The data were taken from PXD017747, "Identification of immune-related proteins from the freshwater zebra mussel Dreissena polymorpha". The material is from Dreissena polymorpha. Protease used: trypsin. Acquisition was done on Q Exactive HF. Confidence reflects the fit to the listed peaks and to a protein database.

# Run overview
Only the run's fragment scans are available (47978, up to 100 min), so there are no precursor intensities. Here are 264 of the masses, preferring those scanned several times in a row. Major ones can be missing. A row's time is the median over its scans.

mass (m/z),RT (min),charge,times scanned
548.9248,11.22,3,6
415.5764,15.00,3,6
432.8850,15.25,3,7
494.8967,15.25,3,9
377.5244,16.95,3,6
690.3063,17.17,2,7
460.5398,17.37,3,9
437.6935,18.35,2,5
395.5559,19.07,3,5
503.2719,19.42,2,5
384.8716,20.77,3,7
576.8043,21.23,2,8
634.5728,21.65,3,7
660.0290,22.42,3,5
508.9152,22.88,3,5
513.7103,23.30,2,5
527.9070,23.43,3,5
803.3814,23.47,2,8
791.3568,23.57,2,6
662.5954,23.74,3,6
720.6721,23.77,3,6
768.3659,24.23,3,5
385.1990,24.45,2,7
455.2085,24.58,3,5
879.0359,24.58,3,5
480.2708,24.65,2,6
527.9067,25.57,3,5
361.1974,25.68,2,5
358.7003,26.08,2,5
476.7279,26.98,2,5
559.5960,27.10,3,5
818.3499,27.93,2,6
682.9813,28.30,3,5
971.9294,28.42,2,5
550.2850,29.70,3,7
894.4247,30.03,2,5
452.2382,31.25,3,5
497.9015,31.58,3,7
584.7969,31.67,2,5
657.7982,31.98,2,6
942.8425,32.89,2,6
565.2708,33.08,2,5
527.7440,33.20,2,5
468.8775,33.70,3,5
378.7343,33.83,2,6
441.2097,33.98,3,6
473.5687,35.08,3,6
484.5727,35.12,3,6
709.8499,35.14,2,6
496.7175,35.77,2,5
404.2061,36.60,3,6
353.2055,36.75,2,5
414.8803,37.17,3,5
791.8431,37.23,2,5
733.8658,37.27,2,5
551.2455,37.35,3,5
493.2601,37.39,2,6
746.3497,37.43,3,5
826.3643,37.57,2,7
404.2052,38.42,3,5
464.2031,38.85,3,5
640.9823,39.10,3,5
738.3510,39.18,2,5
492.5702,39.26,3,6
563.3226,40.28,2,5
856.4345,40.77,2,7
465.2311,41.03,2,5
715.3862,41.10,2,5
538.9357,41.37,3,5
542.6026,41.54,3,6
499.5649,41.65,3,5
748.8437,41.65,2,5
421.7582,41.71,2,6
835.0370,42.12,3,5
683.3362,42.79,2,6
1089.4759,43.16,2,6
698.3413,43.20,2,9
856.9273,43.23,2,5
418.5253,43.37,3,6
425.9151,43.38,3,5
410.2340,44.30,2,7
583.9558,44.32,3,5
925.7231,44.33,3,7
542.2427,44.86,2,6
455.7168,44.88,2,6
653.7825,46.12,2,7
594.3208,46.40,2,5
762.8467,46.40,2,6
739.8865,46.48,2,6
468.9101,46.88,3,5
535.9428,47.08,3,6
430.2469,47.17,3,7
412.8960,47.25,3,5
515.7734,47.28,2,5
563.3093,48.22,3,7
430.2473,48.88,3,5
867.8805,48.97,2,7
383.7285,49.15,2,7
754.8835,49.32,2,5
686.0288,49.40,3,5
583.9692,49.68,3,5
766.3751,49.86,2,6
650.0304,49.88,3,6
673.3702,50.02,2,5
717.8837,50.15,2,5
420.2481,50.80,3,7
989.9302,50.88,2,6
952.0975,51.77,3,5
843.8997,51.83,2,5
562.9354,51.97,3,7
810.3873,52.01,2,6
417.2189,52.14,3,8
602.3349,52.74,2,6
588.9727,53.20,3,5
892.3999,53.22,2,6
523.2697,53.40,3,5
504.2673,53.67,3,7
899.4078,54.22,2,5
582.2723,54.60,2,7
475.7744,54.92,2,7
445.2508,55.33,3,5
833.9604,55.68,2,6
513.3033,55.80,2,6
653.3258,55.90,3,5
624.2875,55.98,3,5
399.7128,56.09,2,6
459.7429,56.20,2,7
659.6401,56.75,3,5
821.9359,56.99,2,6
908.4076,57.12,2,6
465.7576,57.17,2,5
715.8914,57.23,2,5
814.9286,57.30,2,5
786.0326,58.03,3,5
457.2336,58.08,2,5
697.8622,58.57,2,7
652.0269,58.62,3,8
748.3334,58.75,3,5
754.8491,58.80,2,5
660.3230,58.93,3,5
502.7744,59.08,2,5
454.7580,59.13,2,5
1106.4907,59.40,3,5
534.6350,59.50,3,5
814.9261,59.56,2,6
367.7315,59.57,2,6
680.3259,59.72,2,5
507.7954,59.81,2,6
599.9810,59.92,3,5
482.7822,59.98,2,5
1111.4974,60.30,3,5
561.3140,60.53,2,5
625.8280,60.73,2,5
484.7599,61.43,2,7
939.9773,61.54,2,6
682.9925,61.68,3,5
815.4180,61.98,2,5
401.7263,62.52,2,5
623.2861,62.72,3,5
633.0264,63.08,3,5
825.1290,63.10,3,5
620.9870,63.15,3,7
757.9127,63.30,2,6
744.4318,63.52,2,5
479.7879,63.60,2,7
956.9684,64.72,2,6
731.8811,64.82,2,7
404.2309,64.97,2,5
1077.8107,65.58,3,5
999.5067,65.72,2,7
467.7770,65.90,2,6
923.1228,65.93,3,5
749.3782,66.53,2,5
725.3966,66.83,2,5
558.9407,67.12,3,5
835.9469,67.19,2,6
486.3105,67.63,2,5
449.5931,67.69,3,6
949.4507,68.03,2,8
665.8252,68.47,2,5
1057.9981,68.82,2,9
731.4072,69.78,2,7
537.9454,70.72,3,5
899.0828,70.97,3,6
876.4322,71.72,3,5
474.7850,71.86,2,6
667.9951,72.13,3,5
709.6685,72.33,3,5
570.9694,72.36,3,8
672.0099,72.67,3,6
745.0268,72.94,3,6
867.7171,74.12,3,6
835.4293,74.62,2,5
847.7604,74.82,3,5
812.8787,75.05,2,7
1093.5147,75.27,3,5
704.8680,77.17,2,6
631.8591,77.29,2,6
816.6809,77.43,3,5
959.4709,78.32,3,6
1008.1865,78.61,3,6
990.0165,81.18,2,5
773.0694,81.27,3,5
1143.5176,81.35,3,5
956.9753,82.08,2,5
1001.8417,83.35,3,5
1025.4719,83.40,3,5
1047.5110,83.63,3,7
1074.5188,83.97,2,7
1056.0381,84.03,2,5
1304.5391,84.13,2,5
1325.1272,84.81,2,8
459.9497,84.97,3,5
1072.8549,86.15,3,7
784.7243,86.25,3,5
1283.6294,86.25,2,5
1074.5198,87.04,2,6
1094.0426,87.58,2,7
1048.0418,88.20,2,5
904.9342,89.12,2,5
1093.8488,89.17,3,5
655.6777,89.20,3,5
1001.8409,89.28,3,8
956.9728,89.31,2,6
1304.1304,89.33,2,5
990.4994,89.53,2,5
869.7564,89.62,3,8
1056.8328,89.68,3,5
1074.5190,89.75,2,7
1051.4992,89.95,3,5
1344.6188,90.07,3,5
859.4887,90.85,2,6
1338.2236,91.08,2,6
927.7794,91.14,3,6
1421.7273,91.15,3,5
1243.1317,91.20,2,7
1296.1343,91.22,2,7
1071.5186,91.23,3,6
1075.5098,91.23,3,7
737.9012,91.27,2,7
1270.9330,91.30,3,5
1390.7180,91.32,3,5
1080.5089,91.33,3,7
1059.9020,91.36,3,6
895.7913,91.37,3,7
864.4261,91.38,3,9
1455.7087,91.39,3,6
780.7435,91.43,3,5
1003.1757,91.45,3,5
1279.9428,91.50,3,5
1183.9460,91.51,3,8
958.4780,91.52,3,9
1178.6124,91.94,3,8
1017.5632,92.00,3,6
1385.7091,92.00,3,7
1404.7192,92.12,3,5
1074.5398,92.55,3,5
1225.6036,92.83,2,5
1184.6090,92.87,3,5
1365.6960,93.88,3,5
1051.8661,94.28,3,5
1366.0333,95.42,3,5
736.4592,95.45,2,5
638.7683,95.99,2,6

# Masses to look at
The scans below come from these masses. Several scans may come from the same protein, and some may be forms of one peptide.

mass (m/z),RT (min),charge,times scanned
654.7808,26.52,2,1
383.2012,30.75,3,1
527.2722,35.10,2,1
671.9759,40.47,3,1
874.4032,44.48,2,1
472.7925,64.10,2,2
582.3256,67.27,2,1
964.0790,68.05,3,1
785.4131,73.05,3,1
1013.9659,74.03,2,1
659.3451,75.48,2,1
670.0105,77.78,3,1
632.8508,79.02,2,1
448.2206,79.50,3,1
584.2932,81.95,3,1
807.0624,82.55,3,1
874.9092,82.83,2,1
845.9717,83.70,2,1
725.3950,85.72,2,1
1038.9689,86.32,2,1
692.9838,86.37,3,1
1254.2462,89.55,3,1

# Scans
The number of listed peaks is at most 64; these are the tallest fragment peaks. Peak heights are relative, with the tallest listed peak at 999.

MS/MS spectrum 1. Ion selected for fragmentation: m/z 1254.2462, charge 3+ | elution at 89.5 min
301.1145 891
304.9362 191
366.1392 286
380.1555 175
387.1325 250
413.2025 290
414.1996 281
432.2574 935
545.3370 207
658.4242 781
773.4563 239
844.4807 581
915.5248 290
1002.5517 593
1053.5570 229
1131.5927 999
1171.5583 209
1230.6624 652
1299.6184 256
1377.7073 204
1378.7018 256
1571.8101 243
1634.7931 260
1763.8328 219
Likeliest peptide: NADLPLSDYSADSDFATNVQ(deam)EQM(ox)VESAADLLSGIR picked at isotope +1 45% / NADLPLSDYSADSDFATN(deam)VQEQM(ox)VESAADLLSGIR picked at isotope +1 35% / NADLPLSDYSADSDFATNVQEQM(ox)VESAADLLSGIR picked at isotope +2 5%
Either deamidation, or the instrument picked a heavier isotope.
Peak identities under the best match:
301.1145	b3
413.2025	internal PLSD
414.1996	b4
432.2574	y4
545.3370	y5
658.4242	y6
773.4563	y7
844.4807	y8
915.5248	y9
1002.5517	y10
1131.5927	y11
1230.6624	y12
1377.7073	y13
1378.7018	y13 M+1
1634.7931	y15
1763.8328	y16

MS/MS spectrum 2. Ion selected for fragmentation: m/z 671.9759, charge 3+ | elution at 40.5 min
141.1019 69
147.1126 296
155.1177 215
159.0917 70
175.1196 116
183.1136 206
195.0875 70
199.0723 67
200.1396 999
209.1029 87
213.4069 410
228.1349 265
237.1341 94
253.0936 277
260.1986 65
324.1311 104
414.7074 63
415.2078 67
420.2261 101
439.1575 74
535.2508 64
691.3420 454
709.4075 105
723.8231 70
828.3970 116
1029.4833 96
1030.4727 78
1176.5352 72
Likeliest peptide: NIDAHDTAFSNHGVDC(cam)IK 99%
Peak identities:
147.1126	y1
195.0875	internal HG
200.1396	a2
209.1029	internal AH
228.1349	b2
253.0936	internal HD
260.1986	y2
324.1311	internal DAH
414.7074	y7++
415.2078	y7++ M+1
420.2261	y3
439.1575	internal DAHD
535.2508	y4
691.3420	y6
723.8231	y13-NH3++
828.3970	y7
1029.4833	y9
1176.5352	y10

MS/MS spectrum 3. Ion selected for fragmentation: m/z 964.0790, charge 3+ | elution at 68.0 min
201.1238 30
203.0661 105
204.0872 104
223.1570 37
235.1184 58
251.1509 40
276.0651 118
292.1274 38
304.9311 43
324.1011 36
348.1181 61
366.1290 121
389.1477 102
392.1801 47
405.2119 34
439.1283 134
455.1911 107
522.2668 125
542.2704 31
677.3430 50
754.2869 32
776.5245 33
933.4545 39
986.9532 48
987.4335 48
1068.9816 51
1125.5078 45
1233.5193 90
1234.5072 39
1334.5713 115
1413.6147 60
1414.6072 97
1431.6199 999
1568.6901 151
Likeliest peptide: SDYC(cam)DLYYQLHPTGTC(cam)YTESPYR picked at isotope +1 70% / SDYC(cam)DLYYQ(deam)LHPTGTC(cam)YTESPYR 15%
Either deamidation, or the instrument picked a heavier isotope.
Peak identities under the best match:
203.0661	b2
223.1570	internal LH-CO
235.1184	internal HP
251.1509	internal LH
276.0651	internal C(cam)D
292.1274	internal YQ
324.1011	internal YC(cam)
348.1181	b3-H2O
366.1290	b3
389.1477	internal C(cam)DL
392.1801	internal DLY
405.2119	internal YQL
439.1283	internal DYC(cam)
455.1911	internal YYQ
522.2668	y4
542.2704	internal YQLH
986.9532	y16++
1233.5193	y10
1334.5713	y11
1413.6147	y12-H2O
1414.6072	y12-H2O M+1
1431.6199	y12
1568.6901	y13

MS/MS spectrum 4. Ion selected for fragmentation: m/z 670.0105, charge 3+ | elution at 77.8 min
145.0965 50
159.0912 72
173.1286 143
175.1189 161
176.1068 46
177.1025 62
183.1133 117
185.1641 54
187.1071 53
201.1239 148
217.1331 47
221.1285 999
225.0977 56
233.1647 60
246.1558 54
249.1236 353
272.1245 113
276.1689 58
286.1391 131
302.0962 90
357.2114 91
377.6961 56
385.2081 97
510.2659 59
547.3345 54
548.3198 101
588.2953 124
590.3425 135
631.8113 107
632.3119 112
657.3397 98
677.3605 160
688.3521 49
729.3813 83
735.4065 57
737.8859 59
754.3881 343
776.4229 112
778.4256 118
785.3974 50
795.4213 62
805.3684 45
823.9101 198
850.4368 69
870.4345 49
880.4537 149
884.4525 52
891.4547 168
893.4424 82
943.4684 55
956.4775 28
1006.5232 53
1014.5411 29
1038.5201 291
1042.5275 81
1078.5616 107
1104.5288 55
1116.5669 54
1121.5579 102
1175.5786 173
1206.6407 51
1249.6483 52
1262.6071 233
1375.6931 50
Likeliest peptide: TFIGDVISHFDVESGKTR 99%
Peak identities:
173.1286	internal IS-CO
175.1189	y1
183.1133	internal IS-H2O
201.1239	internal IS
221.1285	a2
225.0977	internal SH
249.1236	b2
272.1245	internal GDV
276.1689	y2
286.1391	internal IGD
385.2081	internal IGDV
548.3198	y5
588.2953	y10++
631.8113	y11++
632.3119	y11++ M+1
677.3605	y6
688.3521	y12++
729.3813	y13-NH3++
737.8859	y13++
776.4229	y7
823.9101	y15++
880.4537	y16++
891.4547	y8
1038.5201	y9
1175.5786	y10
1262.6071	y11
1375.6931	y12

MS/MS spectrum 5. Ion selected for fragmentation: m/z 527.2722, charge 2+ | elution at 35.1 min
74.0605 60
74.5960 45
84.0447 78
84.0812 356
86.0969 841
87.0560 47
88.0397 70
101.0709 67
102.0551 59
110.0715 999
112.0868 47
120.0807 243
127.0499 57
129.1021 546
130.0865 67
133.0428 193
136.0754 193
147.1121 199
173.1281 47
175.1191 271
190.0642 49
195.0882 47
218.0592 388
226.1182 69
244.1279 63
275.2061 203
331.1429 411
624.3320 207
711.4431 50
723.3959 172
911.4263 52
Likeliest peptide: C(cam)GLVSFDKK 85%
Peak identities:
84.0812	immonium K-NH3
86.0969	immonium L/I
88.0397	immonium D
120.0807	immonium F
129.1021	y1-H2O
130.0865	y1-NH3
133.0428	a1
147.1121	y1
190.0642	a2
218.0592	b2
244.1279	internal DK
275.2061	y2
331.1429	b3
624.3320	y5
723.3959	y6

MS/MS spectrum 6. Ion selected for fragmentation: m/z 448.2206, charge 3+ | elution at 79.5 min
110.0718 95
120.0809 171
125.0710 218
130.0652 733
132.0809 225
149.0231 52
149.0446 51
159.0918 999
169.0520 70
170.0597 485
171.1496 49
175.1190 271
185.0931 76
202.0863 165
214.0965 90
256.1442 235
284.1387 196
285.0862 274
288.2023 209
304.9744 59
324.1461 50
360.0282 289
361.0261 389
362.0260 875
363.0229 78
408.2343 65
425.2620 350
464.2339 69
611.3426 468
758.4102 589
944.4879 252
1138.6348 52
Likeliest peptide: WDPWFWHIR 99%
Peak identities:
110.0718	immonium H
120.0809	immonium F
159.0918	immonium W
175.1190	y1
256.1442	internal PW-CO
284.1387	internal PW
288.2023	y2
324.1461	internal WH
408.2343	y3-NH3
425.2620	y3
464.2339	y6-NH3++
611.3426	y4
758.4102	y5
944.4879	y6

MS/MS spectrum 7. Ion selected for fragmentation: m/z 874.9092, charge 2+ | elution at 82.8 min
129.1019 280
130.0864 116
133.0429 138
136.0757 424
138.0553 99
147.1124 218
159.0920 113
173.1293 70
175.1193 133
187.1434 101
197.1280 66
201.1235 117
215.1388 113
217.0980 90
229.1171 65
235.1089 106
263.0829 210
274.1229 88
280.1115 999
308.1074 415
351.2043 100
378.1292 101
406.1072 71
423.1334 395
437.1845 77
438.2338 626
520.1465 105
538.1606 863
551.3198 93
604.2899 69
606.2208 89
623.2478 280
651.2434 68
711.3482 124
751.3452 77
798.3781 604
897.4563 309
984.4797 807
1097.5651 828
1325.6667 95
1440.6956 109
Likeliest peptide: C(cam)FDDILSVSC(cam)ISGFK picked at isotope +1 99%
Peak identities:
129.1019	y1-H2O
130.0864	y1-NH3
133.0429	a1
147.1124	y1
173.1293	internal LS-CO
201.1235	internal LS
229.1171	internal DI
274.1229	internal C(cam)I
280.1115	a2
308.1074	b2
351.2043	y3
378.1292	internal FDD
423.1334	b3
438.2338	y4
520.1465	b4-H2O
538.1606	b4
551.3198	y5
623.2478	a5
651.2434	b5
711.3482	y6
798.3781	y7
897.4563	y8
984.4797	y9
1097.5651	y10
1325.6667	y12
1440.6956	y13

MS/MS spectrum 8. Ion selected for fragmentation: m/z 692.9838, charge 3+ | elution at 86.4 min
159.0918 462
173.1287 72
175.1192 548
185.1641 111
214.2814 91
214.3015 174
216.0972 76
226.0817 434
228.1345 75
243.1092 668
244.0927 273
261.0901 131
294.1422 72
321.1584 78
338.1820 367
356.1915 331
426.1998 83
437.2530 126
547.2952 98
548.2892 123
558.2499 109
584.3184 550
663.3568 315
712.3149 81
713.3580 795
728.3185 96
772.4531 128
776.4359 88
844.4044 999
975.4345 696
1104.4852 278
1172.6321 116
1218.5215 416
Likeliest peptide: NQLSDSTINEMMEFVYR 99%
Peak identities:
175.1192	y1
216.0972	internal NE-CO
226.0817	b2-NH3
228.1345	internal IN
243.1092	b2
244.0927	internal NE
261.0901	internal EM
321.1584	y2-NH3
338.1820	y2
356.1915	b3
426.1998	b4-NH3
437.2530	y3
558.2499	b5
584.3184	y4
713.3580	y5
728.3185	b7-H2O
844.4044	y6
975.4345	y7
1104.4852	y8
1218.5215	y9

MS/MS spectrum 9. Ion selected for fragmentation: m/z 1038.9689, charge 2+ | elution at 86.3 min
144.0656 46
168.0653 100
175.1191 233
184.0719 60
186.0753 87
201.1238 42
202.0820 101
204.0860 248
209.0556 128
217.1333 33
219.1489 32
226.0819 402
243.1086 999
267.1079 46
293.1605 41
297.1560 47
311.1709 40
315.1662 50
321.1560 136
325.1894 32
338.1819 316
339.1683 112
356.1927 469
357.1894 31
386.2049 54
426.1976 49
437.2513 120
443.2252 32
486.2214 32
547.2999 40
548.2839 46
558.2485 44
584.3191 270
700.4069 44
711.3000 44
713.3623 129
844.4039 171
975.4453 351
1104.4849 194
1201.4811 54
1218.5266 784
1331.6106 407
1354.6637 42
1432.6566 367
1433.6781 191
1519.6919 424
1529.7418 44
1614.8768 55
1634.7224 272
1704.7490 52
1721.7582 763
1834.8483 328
Same neutral mass as scan 8, at another charge and at about the same time. Shared peaks include that scan's y2, y3, y4, y5, y6, y7, y8 and y9.
Likeliest peptide: NQLSDSTINEMMEFVYR 99%
Peak identities:
175.1191	y1
201.1238	internal LS
226.0819	b2-NH3
243.1086	b2
321.1560	y2-NH3
338.1819	y2
339.1683	b3-NH3
356.1927	b3
426.1976	b4-NH3
437.2513	y3
443.2252	b4
558.2485	b5
584.3191	y4
713.3623	y5
844.4039	y6
975.4453	y7
1104.4849	y8
1218.5266	y9
1331.6106	y10
1432.6566	y11
1519.6919	y12
1634.7224	y13
1721.7582	y14
1834.8483	y15

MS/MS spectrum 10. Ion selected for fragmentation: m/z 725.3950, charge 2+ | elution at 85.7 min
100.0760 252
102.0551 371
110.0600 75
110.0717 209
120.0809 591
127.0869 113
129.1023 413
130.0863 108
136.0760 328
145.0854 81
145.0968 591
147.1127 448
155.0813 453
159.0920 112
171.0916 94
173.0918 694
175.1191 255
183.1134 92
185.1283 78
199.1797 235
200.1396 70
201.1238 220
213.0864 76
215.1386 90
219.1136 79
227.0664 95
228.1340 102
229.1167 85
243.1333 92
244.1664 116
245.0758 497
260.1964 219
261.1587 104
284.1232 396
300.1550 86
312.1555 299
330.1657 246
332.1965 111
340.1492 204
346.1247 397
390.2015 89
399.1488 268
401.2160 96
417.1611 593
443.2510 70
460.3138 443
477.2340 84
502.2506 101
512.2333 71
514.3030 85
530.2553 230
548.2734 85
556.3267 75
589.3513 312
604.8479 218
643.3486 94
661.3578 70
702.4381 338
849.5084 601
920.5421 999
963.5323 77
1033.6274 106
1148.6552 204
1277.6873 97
Likeliest peptide: ATEDIAFLESLIK 99%
Peak identities:
102.0551	immonium E
120.0809	immonium F
129.1023	y1-H2O
130.0863	y1-NH3
145.0968	a2
147.1127	y1
155.0813	b2-H2O
173.0918	b2
183.1134	internal SL-H2O
185.1283	internal IA
201.1238	internal SL
215.1386	internal LE-CO
219.1136	internal AF
227.0664	internal ED-H2O
229.1167	internal DI
243.1333	internal LE
245.0758	internal ED
260.1964	y2
261.1587	internal FL
284.1232	b3-H2O
300.1550	internal DIA
312.1555	internal LES-H2O
330.1657	internal LES
332.1965	internal IAF
346.1247	internal TED
390.2015	internal FLE
399.1488	b4-H2O
417.1611	b4
443.2510	internal LESL
460.3138	y4
477.2340	internal FLES
512.2333	b5-H2O
589.3513	y5
702.4381	y6
849.5084	y7
920.5421	y8
1033.6274	y9
1148.6552	y10
1277.6873	y11

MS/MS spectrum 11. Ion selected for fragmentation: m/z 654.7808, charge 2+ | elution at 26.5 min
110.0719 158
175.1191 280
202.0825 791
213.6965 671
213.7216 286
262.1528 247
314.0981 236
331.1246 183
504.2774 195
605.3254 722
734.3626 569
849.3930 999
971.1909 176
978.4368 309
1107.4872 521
Likeliest peptide: SNEEDETELSR 99%
Peak identities:
175.1191	y1
202.0825	b2
262.1528	y2
314.0981	b3-NH3
331.1246	b3
504.2774	y4
605.3254	y5
734.3626	y6
849.3930	y7
978.4368	y8
1107.4872	y9

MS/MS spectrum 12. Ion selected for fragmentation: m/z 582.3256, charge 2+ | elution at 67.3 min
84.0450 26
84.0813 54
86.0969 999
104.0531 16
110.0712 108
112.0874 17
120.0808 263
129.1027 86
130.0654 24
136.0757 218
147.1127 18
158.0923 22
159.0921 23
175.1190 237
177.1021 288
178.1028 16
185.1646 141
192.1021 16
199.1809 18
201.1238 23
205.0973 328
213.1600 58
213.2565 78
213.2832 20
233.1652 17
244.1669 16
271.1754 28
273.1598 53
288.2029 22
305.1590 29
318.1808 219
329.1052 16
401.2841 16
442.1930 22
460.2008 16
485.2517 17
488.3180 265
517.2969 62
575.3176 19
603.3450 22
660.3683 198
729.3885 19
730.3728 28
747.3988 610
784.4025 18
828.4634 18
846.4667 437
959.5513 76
Likeliest peptide: GFIVSGDSIIR 99%
Peak identities:
86.0969	immonium L/I
112.0874	immonium R-NH3
120.0808	immonium F
158.0923	y1-NH3
175.1190	y1
177.1021	a2
185.1646	internal IV-CO
201.1238	internal SI
205.0973	b2
213.1600	internal IV
271.1754	y2-NH3
288.2029	y2
318.1808	b3
401.2841	y3
488.3180	y4
603.3450	y5
660.3683	y6
729.3885	y7-H2O
730.3728	y7-NH3
747.3988	y7
828.4634	y8-H2O
846.4667	y8
959.5513	y9

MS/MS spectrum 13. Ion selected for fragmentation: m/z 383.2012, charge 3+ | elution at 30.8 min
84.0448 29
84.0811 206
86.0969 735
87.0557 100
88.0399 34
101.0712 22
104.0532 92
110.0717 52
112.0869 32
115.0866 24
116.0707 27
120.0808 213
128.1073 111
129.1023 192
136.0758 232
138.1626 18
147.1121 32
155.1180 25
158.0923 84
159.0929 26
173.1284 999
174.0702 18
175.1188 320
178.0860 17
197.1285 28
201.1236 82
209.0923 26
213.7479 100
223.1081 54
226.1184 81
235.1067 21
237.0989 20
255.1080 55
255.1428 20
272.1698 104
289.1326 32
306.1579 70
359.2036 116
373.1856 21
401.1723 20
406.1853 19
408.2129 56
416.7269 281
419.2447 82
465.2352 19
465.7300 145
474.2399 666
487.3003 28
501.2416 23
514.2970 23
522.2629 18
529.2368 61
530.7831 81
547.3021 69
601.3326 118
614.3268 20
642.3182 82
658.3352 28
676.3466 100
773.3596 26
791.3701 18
Likeliest peptide: SIDREQLMR 99%
Peak identities:
84.0448	immonium E-H2O
86.0969	immonium L/I
88.0399	immonium D
101.0712	immonium Q
104.0532	immonium M
112.0869	immonium R-NH3
158.0923	y1-NH3
173.1284	a2
175.1188	y1
201.1236	b2
289.1326	y2-NH3
306.1579	y2
408.2129	y6-NH3++
416.7269	y6++
419.2447	y3
465.2352	y7-H2O++
465.7300	y7-NH3++
474.2399	y7++
529.2368	internal DREQ
530.7831	y8++
547.3021	y4
658.3352	y5-H2O
676.3466	y5

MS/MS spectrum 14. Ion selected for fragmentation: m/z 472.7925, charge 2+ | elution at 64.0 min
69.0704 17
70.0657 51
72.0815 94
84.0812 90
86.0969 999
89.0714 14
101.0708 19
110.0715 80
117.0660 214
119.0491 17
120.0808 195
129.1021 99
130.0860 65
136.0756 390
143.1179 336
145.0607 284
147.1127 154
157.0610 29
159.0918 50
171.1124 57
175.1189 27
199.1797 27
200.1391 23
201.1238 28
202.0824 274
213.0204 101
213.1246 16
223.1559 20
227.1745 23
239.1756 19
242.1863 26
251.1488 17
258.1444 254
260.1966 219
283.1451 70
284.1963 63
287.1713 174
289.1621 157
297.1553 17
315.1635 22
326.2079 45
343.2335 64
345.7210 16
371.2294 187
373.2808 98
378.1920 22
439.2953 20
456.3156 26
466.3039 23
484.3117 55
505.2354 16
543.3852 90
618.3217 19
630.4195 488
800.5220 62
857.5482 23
Likeliest peptide: SGGISGLLLK 99%
Peak identities:
84.0812	immonium K-NH3
86.0969	immonium L/I
117.0660	a2
129.1021	y1-H2O
130.0860	y1-NH3
143.1179	internal GI-CO
145.0607	b2
147.1127	y1
171.1124	internal GI
199.1797	internal LL-CO
201.1238	internal IS
202.0824	b3
227.1745	internal LL
242.1863	y2-H2O
258.1444	internal GIS
260.1966	y2
284.1963	internal GLL
287.1713	a4
297.1553	b4-H2O
315.1635	b4
371.2294	internal ISGL
373.2808	y3
543.3852	y5
630.4195	y6
800.5220	y8
857.5482	y9

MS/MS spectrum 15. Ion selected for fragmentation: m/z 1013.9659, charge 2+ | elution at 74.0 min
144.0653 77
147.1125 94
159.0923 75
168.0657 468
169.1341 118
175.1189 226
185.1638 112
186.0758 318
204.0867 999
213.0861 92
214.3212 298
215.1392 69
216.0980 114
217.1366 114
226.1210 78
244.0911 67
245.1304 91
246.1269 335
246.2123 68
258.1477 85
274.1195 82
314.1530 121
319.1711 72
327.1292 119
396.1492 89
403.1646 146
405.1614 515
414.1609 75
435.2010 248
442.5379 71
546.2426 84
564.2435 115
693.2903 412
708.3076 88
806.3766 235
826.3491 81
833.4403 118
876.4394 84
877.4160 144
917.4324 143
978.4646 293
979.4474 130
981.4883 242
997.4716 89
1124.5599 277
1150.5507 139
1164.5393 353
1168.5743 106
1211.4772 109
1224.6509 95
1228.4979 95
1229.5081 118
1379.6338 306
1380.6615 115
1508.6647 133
Likeliest peptide: IMC(cam)IESQWTAIEEC(cam)QK picked at isotope +1 90%
Peak identities:
147.1125	y1
159.0923	immonium W
217.1366	a2
245.1304	b2
258.1477	y2-NH3
403.1646	internal C(cam)IE
405.1614	b3
435.2010	y3
546.2426	y4-H2O
564.2435	y4
693.2903	y5
806.3766	y6
877.4160	y7
978.4646	y8
1164.5393	y9
1379.6338	y11
1508.6647	y12

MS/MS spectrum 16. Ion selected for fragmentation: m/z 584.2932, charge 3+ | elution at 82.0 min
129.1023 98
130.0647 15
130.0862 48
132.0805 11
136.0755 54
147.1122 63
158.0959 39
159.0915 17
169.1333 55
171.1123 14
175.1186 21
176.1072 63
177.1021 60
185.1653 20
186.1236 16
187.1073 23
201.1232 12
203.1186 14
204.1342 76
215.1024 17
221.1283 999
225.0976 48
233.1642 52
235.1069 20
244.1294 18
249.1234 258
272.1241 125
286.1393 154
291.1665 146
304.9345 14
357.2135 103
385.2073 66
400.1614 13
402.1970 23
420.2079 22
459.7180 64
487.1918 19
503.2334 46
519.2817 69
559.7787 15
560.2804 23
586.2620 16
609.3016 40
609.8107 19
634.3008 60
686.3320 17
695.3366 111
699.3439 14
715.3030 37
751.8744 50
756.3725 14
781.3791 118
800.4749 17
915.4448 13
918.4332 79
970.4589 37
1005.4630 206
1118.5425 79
Against scan 4, this peptide measures about 257.15 Da lighter. The peaks in common include that scan's b2. Shifted by that mass: that scan's y5 to 291.1665 (y3 here), y6 to 420.2079 (y4 here), y7 to 519.2817 (y5 here), y8 to 634.3008 (y6 here), y9 to 781.3791 (y7 here).
Likeliest peptide: TFIGDVISHFDVESGK 99%
Peak identities:
129.1023	y1-H2O
130.0862	y1-NH3
147.1122	y1
171.1123	internal IG
186.1236	y2-H2O
187.1073	y2-NH3
201.1232	internal IS
204.1342	y2
215.1024	internal DV
221.1283	a2
225.0976	internal SH
249.1234	b2
272.1241	internal GDV
286.1393	internal IGD
291.1665	y3
385.2073	internal IGDV
400.1614	internal HFD
402.1970	y4-H2O
420.2079	y4
459.7180	y8++
487.1918	internal SHFD
503.2334	y9++
519.2817	y5
559.7787	y10++
609.3016	y11++
634.3008	y6
686.3320	y13-H2O++
695.3366	y13++
751.8744	y14++
781.3791	y7
918.4332	y8
1005.4630	y9
1118.5425	y10

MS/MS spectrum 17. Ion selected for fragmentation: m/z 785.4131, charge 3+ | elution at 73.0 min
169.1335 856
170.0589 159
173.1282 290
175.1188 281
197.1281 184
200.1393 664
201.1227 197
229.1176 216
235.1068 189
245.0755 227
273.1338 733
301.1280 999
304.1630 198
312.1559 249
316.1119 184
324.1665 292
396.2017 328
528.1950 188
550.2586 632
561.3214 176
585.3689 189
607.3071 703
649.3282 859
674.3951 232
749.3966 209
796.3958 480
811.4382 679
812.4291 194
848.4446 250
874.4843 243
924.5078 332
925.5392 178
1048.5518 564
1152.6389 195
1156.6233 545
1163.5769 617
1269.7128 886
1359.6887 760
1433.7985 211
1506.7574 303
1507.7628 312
Likeliest peptide: AKPDISHVFPVDSSAELSDIVK 90%
Peak identities:
200.1393	b2
312.1559	internal PVD
324.1665	internal SHV
550.2586	internal PDISH
561.3214	y5
649.3282	internal PDISHV
674.3951	y6
749.3966	b7
874.4843	y8
1048.5518	y10
1163.5769	y11
1359.6887	y13
1506.7574	y14
1507.7628	y14 M+1

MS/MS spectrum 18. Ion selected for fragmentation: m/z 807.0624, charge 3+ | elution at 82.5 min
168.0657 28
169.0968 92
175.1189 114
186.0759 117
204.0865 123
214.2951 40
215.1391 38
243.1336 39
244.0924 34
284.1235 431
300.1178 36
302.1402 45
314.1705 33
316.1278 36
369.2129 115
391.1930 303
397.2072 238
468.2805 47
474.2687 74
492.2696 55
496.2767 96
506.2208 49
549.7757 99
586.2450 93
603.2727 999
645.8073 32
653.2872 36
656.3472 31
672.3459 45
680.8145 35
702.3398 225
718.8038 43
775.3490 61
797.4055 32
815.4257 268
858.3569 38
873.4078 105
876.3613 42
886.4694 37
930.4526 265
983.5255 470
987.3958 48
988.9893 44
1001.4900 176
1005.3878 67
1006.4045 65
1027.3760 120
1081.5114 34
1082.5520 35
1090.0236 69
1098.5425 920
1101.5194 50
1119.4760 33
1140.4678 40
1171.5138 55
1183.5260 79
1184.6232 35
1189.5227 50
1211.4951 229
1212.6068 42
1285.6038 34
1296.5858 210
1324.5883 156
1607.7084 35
Likeliest peptide: none found

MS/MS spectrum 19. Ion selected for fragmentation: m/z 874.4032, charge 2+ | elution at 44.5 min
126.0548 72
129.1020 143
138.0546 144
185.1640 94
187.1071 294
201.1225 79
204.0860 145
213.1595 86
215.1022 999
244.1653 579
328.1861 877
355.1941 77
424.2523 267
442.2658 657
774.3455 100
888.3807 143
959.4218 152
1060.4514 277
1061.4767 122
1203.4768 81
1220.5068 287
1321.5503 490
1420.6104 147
Likeliest peptide: DVIVTC(cam)TANC(cam)GDPTPK 99%
Peak identities:
129.1020	y1-H2O
185.1640	internal VI-CO
187.1071	a2
201.1225	internal VT
213.1595	internal VI
215.1022	b2
244.1653	y2
328.1861	b3
424.2523	y4-H2O
442.2658	y4
774.3455	y7
888.3807	y8
959.4218	y9
1203.4768	y11-NH3
1220.5068	y11
1321.5503	y12
1420.6104	y13

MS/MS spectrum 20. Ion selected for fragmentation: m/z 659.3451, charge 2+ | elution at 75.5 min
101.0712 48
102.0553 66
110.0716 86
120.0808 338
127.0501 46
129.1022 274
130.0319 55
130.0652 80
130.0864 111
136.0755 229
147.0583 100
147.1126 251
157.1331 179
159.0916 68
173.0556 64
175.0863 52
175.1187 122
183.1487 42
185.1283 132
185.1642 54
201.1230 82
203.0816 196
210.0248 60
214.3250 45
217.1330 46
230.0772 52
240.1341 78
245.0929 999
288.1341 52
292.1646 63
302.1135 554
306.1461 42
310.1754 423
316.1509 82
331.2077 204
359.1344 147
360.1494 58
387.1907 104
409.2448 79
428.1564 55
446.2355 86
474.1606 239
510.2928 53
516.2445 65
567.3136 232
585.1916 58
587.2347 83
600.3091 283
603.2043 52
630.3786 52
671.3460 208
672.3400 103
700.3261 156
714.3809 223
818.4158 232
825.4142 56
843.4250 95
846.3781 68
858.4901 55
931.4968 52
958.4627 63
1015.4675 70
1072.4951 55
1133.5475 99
Likeliest peptide: ALSDLFAPGN(deam)GVR 98%
Peak identities:
120.0808	immonium F
157.1331	a2
175.1187	y1
185.1283	b2
230.0772	internal GN(deam)G
316.1509	internal LSD
331.2077	y3
387.1907	b4
446.2355	y4
600.3091	y6
671.3460	y7
818.4158	y8
931.4968	y9
1133.5475	y11

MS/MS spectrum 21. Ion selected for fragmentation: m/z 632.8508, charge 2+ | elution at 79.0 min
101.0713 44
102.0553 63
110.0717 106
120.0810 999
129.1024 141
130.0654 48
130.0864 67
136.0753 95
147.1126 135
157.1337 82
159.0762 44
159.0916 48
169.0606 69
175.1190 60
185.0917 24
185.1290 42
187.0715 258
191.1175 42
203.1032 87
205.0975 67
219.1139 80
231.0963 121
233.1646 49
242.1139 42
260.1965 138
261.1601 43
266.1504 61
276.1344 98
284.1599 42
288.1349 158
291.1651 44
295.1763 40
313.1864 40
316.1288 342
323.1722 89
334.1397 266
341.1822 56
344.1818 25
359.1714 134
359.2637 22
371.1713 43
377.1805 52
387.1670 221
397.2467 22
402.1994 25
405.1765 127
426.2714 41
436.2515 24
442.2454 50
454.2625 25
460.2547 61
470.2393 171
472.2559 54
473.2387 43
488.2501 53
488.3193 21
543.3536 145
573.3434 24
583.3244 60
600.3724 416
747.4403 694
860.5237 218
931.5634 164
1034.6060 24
Likeliest peptide: EGFAIFGPSVIK 99%
Peak identities:
102.0553	a1
120.0810	immonium F
129.1024	y1-H2O
130.0864	y1-NH3
147.1126	y1
157.1337	internal AI-CO
159.0762	a2
169.0606	b2-H2O
185.0917	internal PS
185.1290	internal AI
187.0715	b2
191.1175	internal FA-CO
205.0975	internal GF
219.1139	internal FA
233.1646	internal IF-CO
242.1139	internal GPS
260.1965	y2
261.1601	internal IF
266.1504	internal PSV-H2O
276.1344	internal GFA
284.1599	internal PSV
316.1288	b3-H2O
334.1397	b3
341.1822	internal GPSV
359.2637	y3
377.1805	a4
387.1670	b4-H2O
397.2467	internal PSVI
405.1765	b4
543.3536	y5
600.3724	y6
747.4403	y7
860.5237	y8
931.5634	y9

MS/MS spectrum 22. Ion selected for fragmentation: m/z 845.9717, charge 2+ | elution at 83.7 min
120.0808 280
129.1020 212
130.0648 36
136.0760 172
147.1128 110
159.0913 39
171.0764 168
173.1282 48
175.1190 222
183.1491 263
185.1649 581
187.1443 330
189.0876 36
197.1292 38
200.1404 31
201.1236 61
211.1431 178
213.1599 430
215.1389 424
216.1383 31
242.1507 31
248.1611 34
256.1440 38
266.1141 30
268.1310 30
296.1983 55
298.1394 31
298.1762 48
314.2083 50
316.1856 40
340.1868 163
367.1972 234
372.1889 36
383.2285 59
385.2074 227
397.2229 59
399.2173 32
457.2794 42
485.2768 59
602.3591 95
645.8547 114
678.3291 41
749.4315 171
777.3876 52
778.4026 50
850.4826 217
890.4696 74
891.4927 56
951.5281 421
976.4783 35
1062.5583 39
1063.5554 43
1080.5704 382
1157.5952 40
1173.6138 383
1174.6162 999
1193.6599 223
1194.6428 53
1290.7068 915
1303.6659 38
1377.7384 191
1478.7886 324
Likeliest peptide: IVTSPLETTFNSLLR 99%
Peak identities:
120.0808	immonium F
171.0764	internal TS-H2O
173.1282	internal VT-CO
175.1190	y1
183.1491	internal PL-CO
185.1649	a2
189.0876	internal TS
201.1236	internal VT
211.1431	internal PL
213.1599	b2
296.1983	b3-H2O
298.1762	internal SPL
314.2083	b3
340.1868	internal PLE
383.2285	b4-H2O
385.2074	internal VTSP
602.3591	y5
645.8547	y11++
749.4315	y6
850.4826	y7
951.5281	y8
1062.5583	y9-H2O
1063.5554	y9-H2O M+1
1080.5704	y9
1193.6599	y10
1290.7068	y11
1377.7384	y12
1478.7886	y13

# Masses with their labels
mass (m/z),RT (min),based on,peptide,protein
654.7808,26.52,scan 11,SNEEDETELSR,SRCR domain-containing protein (A0A9D4CBS7)
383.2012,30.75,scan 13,SIDREQLMR,VWFA domain-containing protein (A0A9D4K1N8)
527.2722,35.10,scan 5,C(cam)GLVSFDKK,Uncharacterized protein (A0A9D4KX34)
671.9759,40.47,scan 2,NIDAHDTAFSNHGVDC(cam)IK,Uncharacterized protein (A0A9D4KX34)
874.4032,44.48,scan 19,DVIVTC(cam)TANC(cam)GDPTPK,Uncharacterized protein (A0A9D4KX34)
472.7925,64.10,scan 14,SGGISGLLLK,Uncharacterized protein (A0A9D4KX34)
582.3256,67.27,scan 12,GFIVSGDSIIR,Uncharacterized protein (A0A9D4KX34)
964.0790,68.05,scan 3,SDYC(cam)DLYYQLHPTGTC(cam)YTESPYR picked at isotope +1 (uncertain),Uncharacterized protein (A0A9D4KX34)
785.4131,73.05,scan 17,AKPDISHVFPVDSSAELSDIVK,VWFA domain-containing protein (A0A9D4K1N8)
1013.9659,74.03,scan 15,IMC(cam)IESQWTAIEEC(cam)QK picked at isotope +1,Uncharacterized protein (A0A9D4KX34)
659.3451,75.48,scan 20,ALSDLFAPGN(deam)GVR,VWFA domain-containing protein (A0A9D4K1N8)
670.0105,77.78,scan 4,TFIGDVISHFDVESGKTR,VWFA domain-containing protein (A0A9D4K1N8)
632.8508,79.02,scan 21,EGFAIFGPSVIK,Uncharacterized protein (A0A9D4KX34)
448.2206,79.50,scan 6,WDPWFWHIR,Uncharacterized protein (A0A9D4KX34)
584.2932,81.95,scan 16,TFIGDVISHFDVESGK,VWFA domain-containing protein (A0A9D4K1N8)
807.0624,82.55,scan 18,no label,-
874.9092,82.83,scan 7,C(cam)FDDILSVSC(cam)ISGFK picked at isotope +1,Uncharacterized protein (A0A9D4KX34)
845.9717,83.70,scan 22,IVTSPLETTFNSLLR,Uncharacterized protein (A0A9D4KX34)
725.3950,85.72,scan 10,ATEDIAFLESLIK,Uncharacterized protein (A0A9D4KX34)
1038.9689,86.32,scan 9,NQLSDSTINEMMEFVYR,SRCR domain-containing protein (A0A9D4CBS7)
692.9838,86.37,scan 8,NQLSDSTINEMMEFVYR,SRCR domain-containing protein (A0A9D4CBS7)
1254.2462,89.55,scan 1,NADLPLSDYSADSDFATNVQ(deam)EQM(ox)VESAADLLSGIR picked at isotope +1 (uncertain),VWFA domain-containing protein (A0A9D4K1N8)

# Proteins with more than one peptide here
- Scans 1, 4, 13, 16, 17 and 20: 6 peptides of VWFA domain-containing protein (DPMN_105193, A0A9D4K1N8). These scans cover residues 114-126, 275-292, 493-527, 576-584 and 592-613 of its 624 residues.
- Scans 2, 3, 5, 6, 7, 10, 12, 14, 15, 19, 21 and 22: 12 peptides of Uncharacterized protein (DPMN_089551, A0A9D4KX34). These scans cover residues 43-58, 158-173, 251-261, 410-424, 593-604, 860-874, 993-1001, 1061-1073, 1177-1204, 1235-1243 and 1318-1340 of its 1693 residues.
- Scans 8, 9 and 11: 2 peptides of SRCR domain-containing protein (DPMN_063563, A0A9D4CBS7). These scans cover residues 806-822 and 949-959 of its 1049 residues.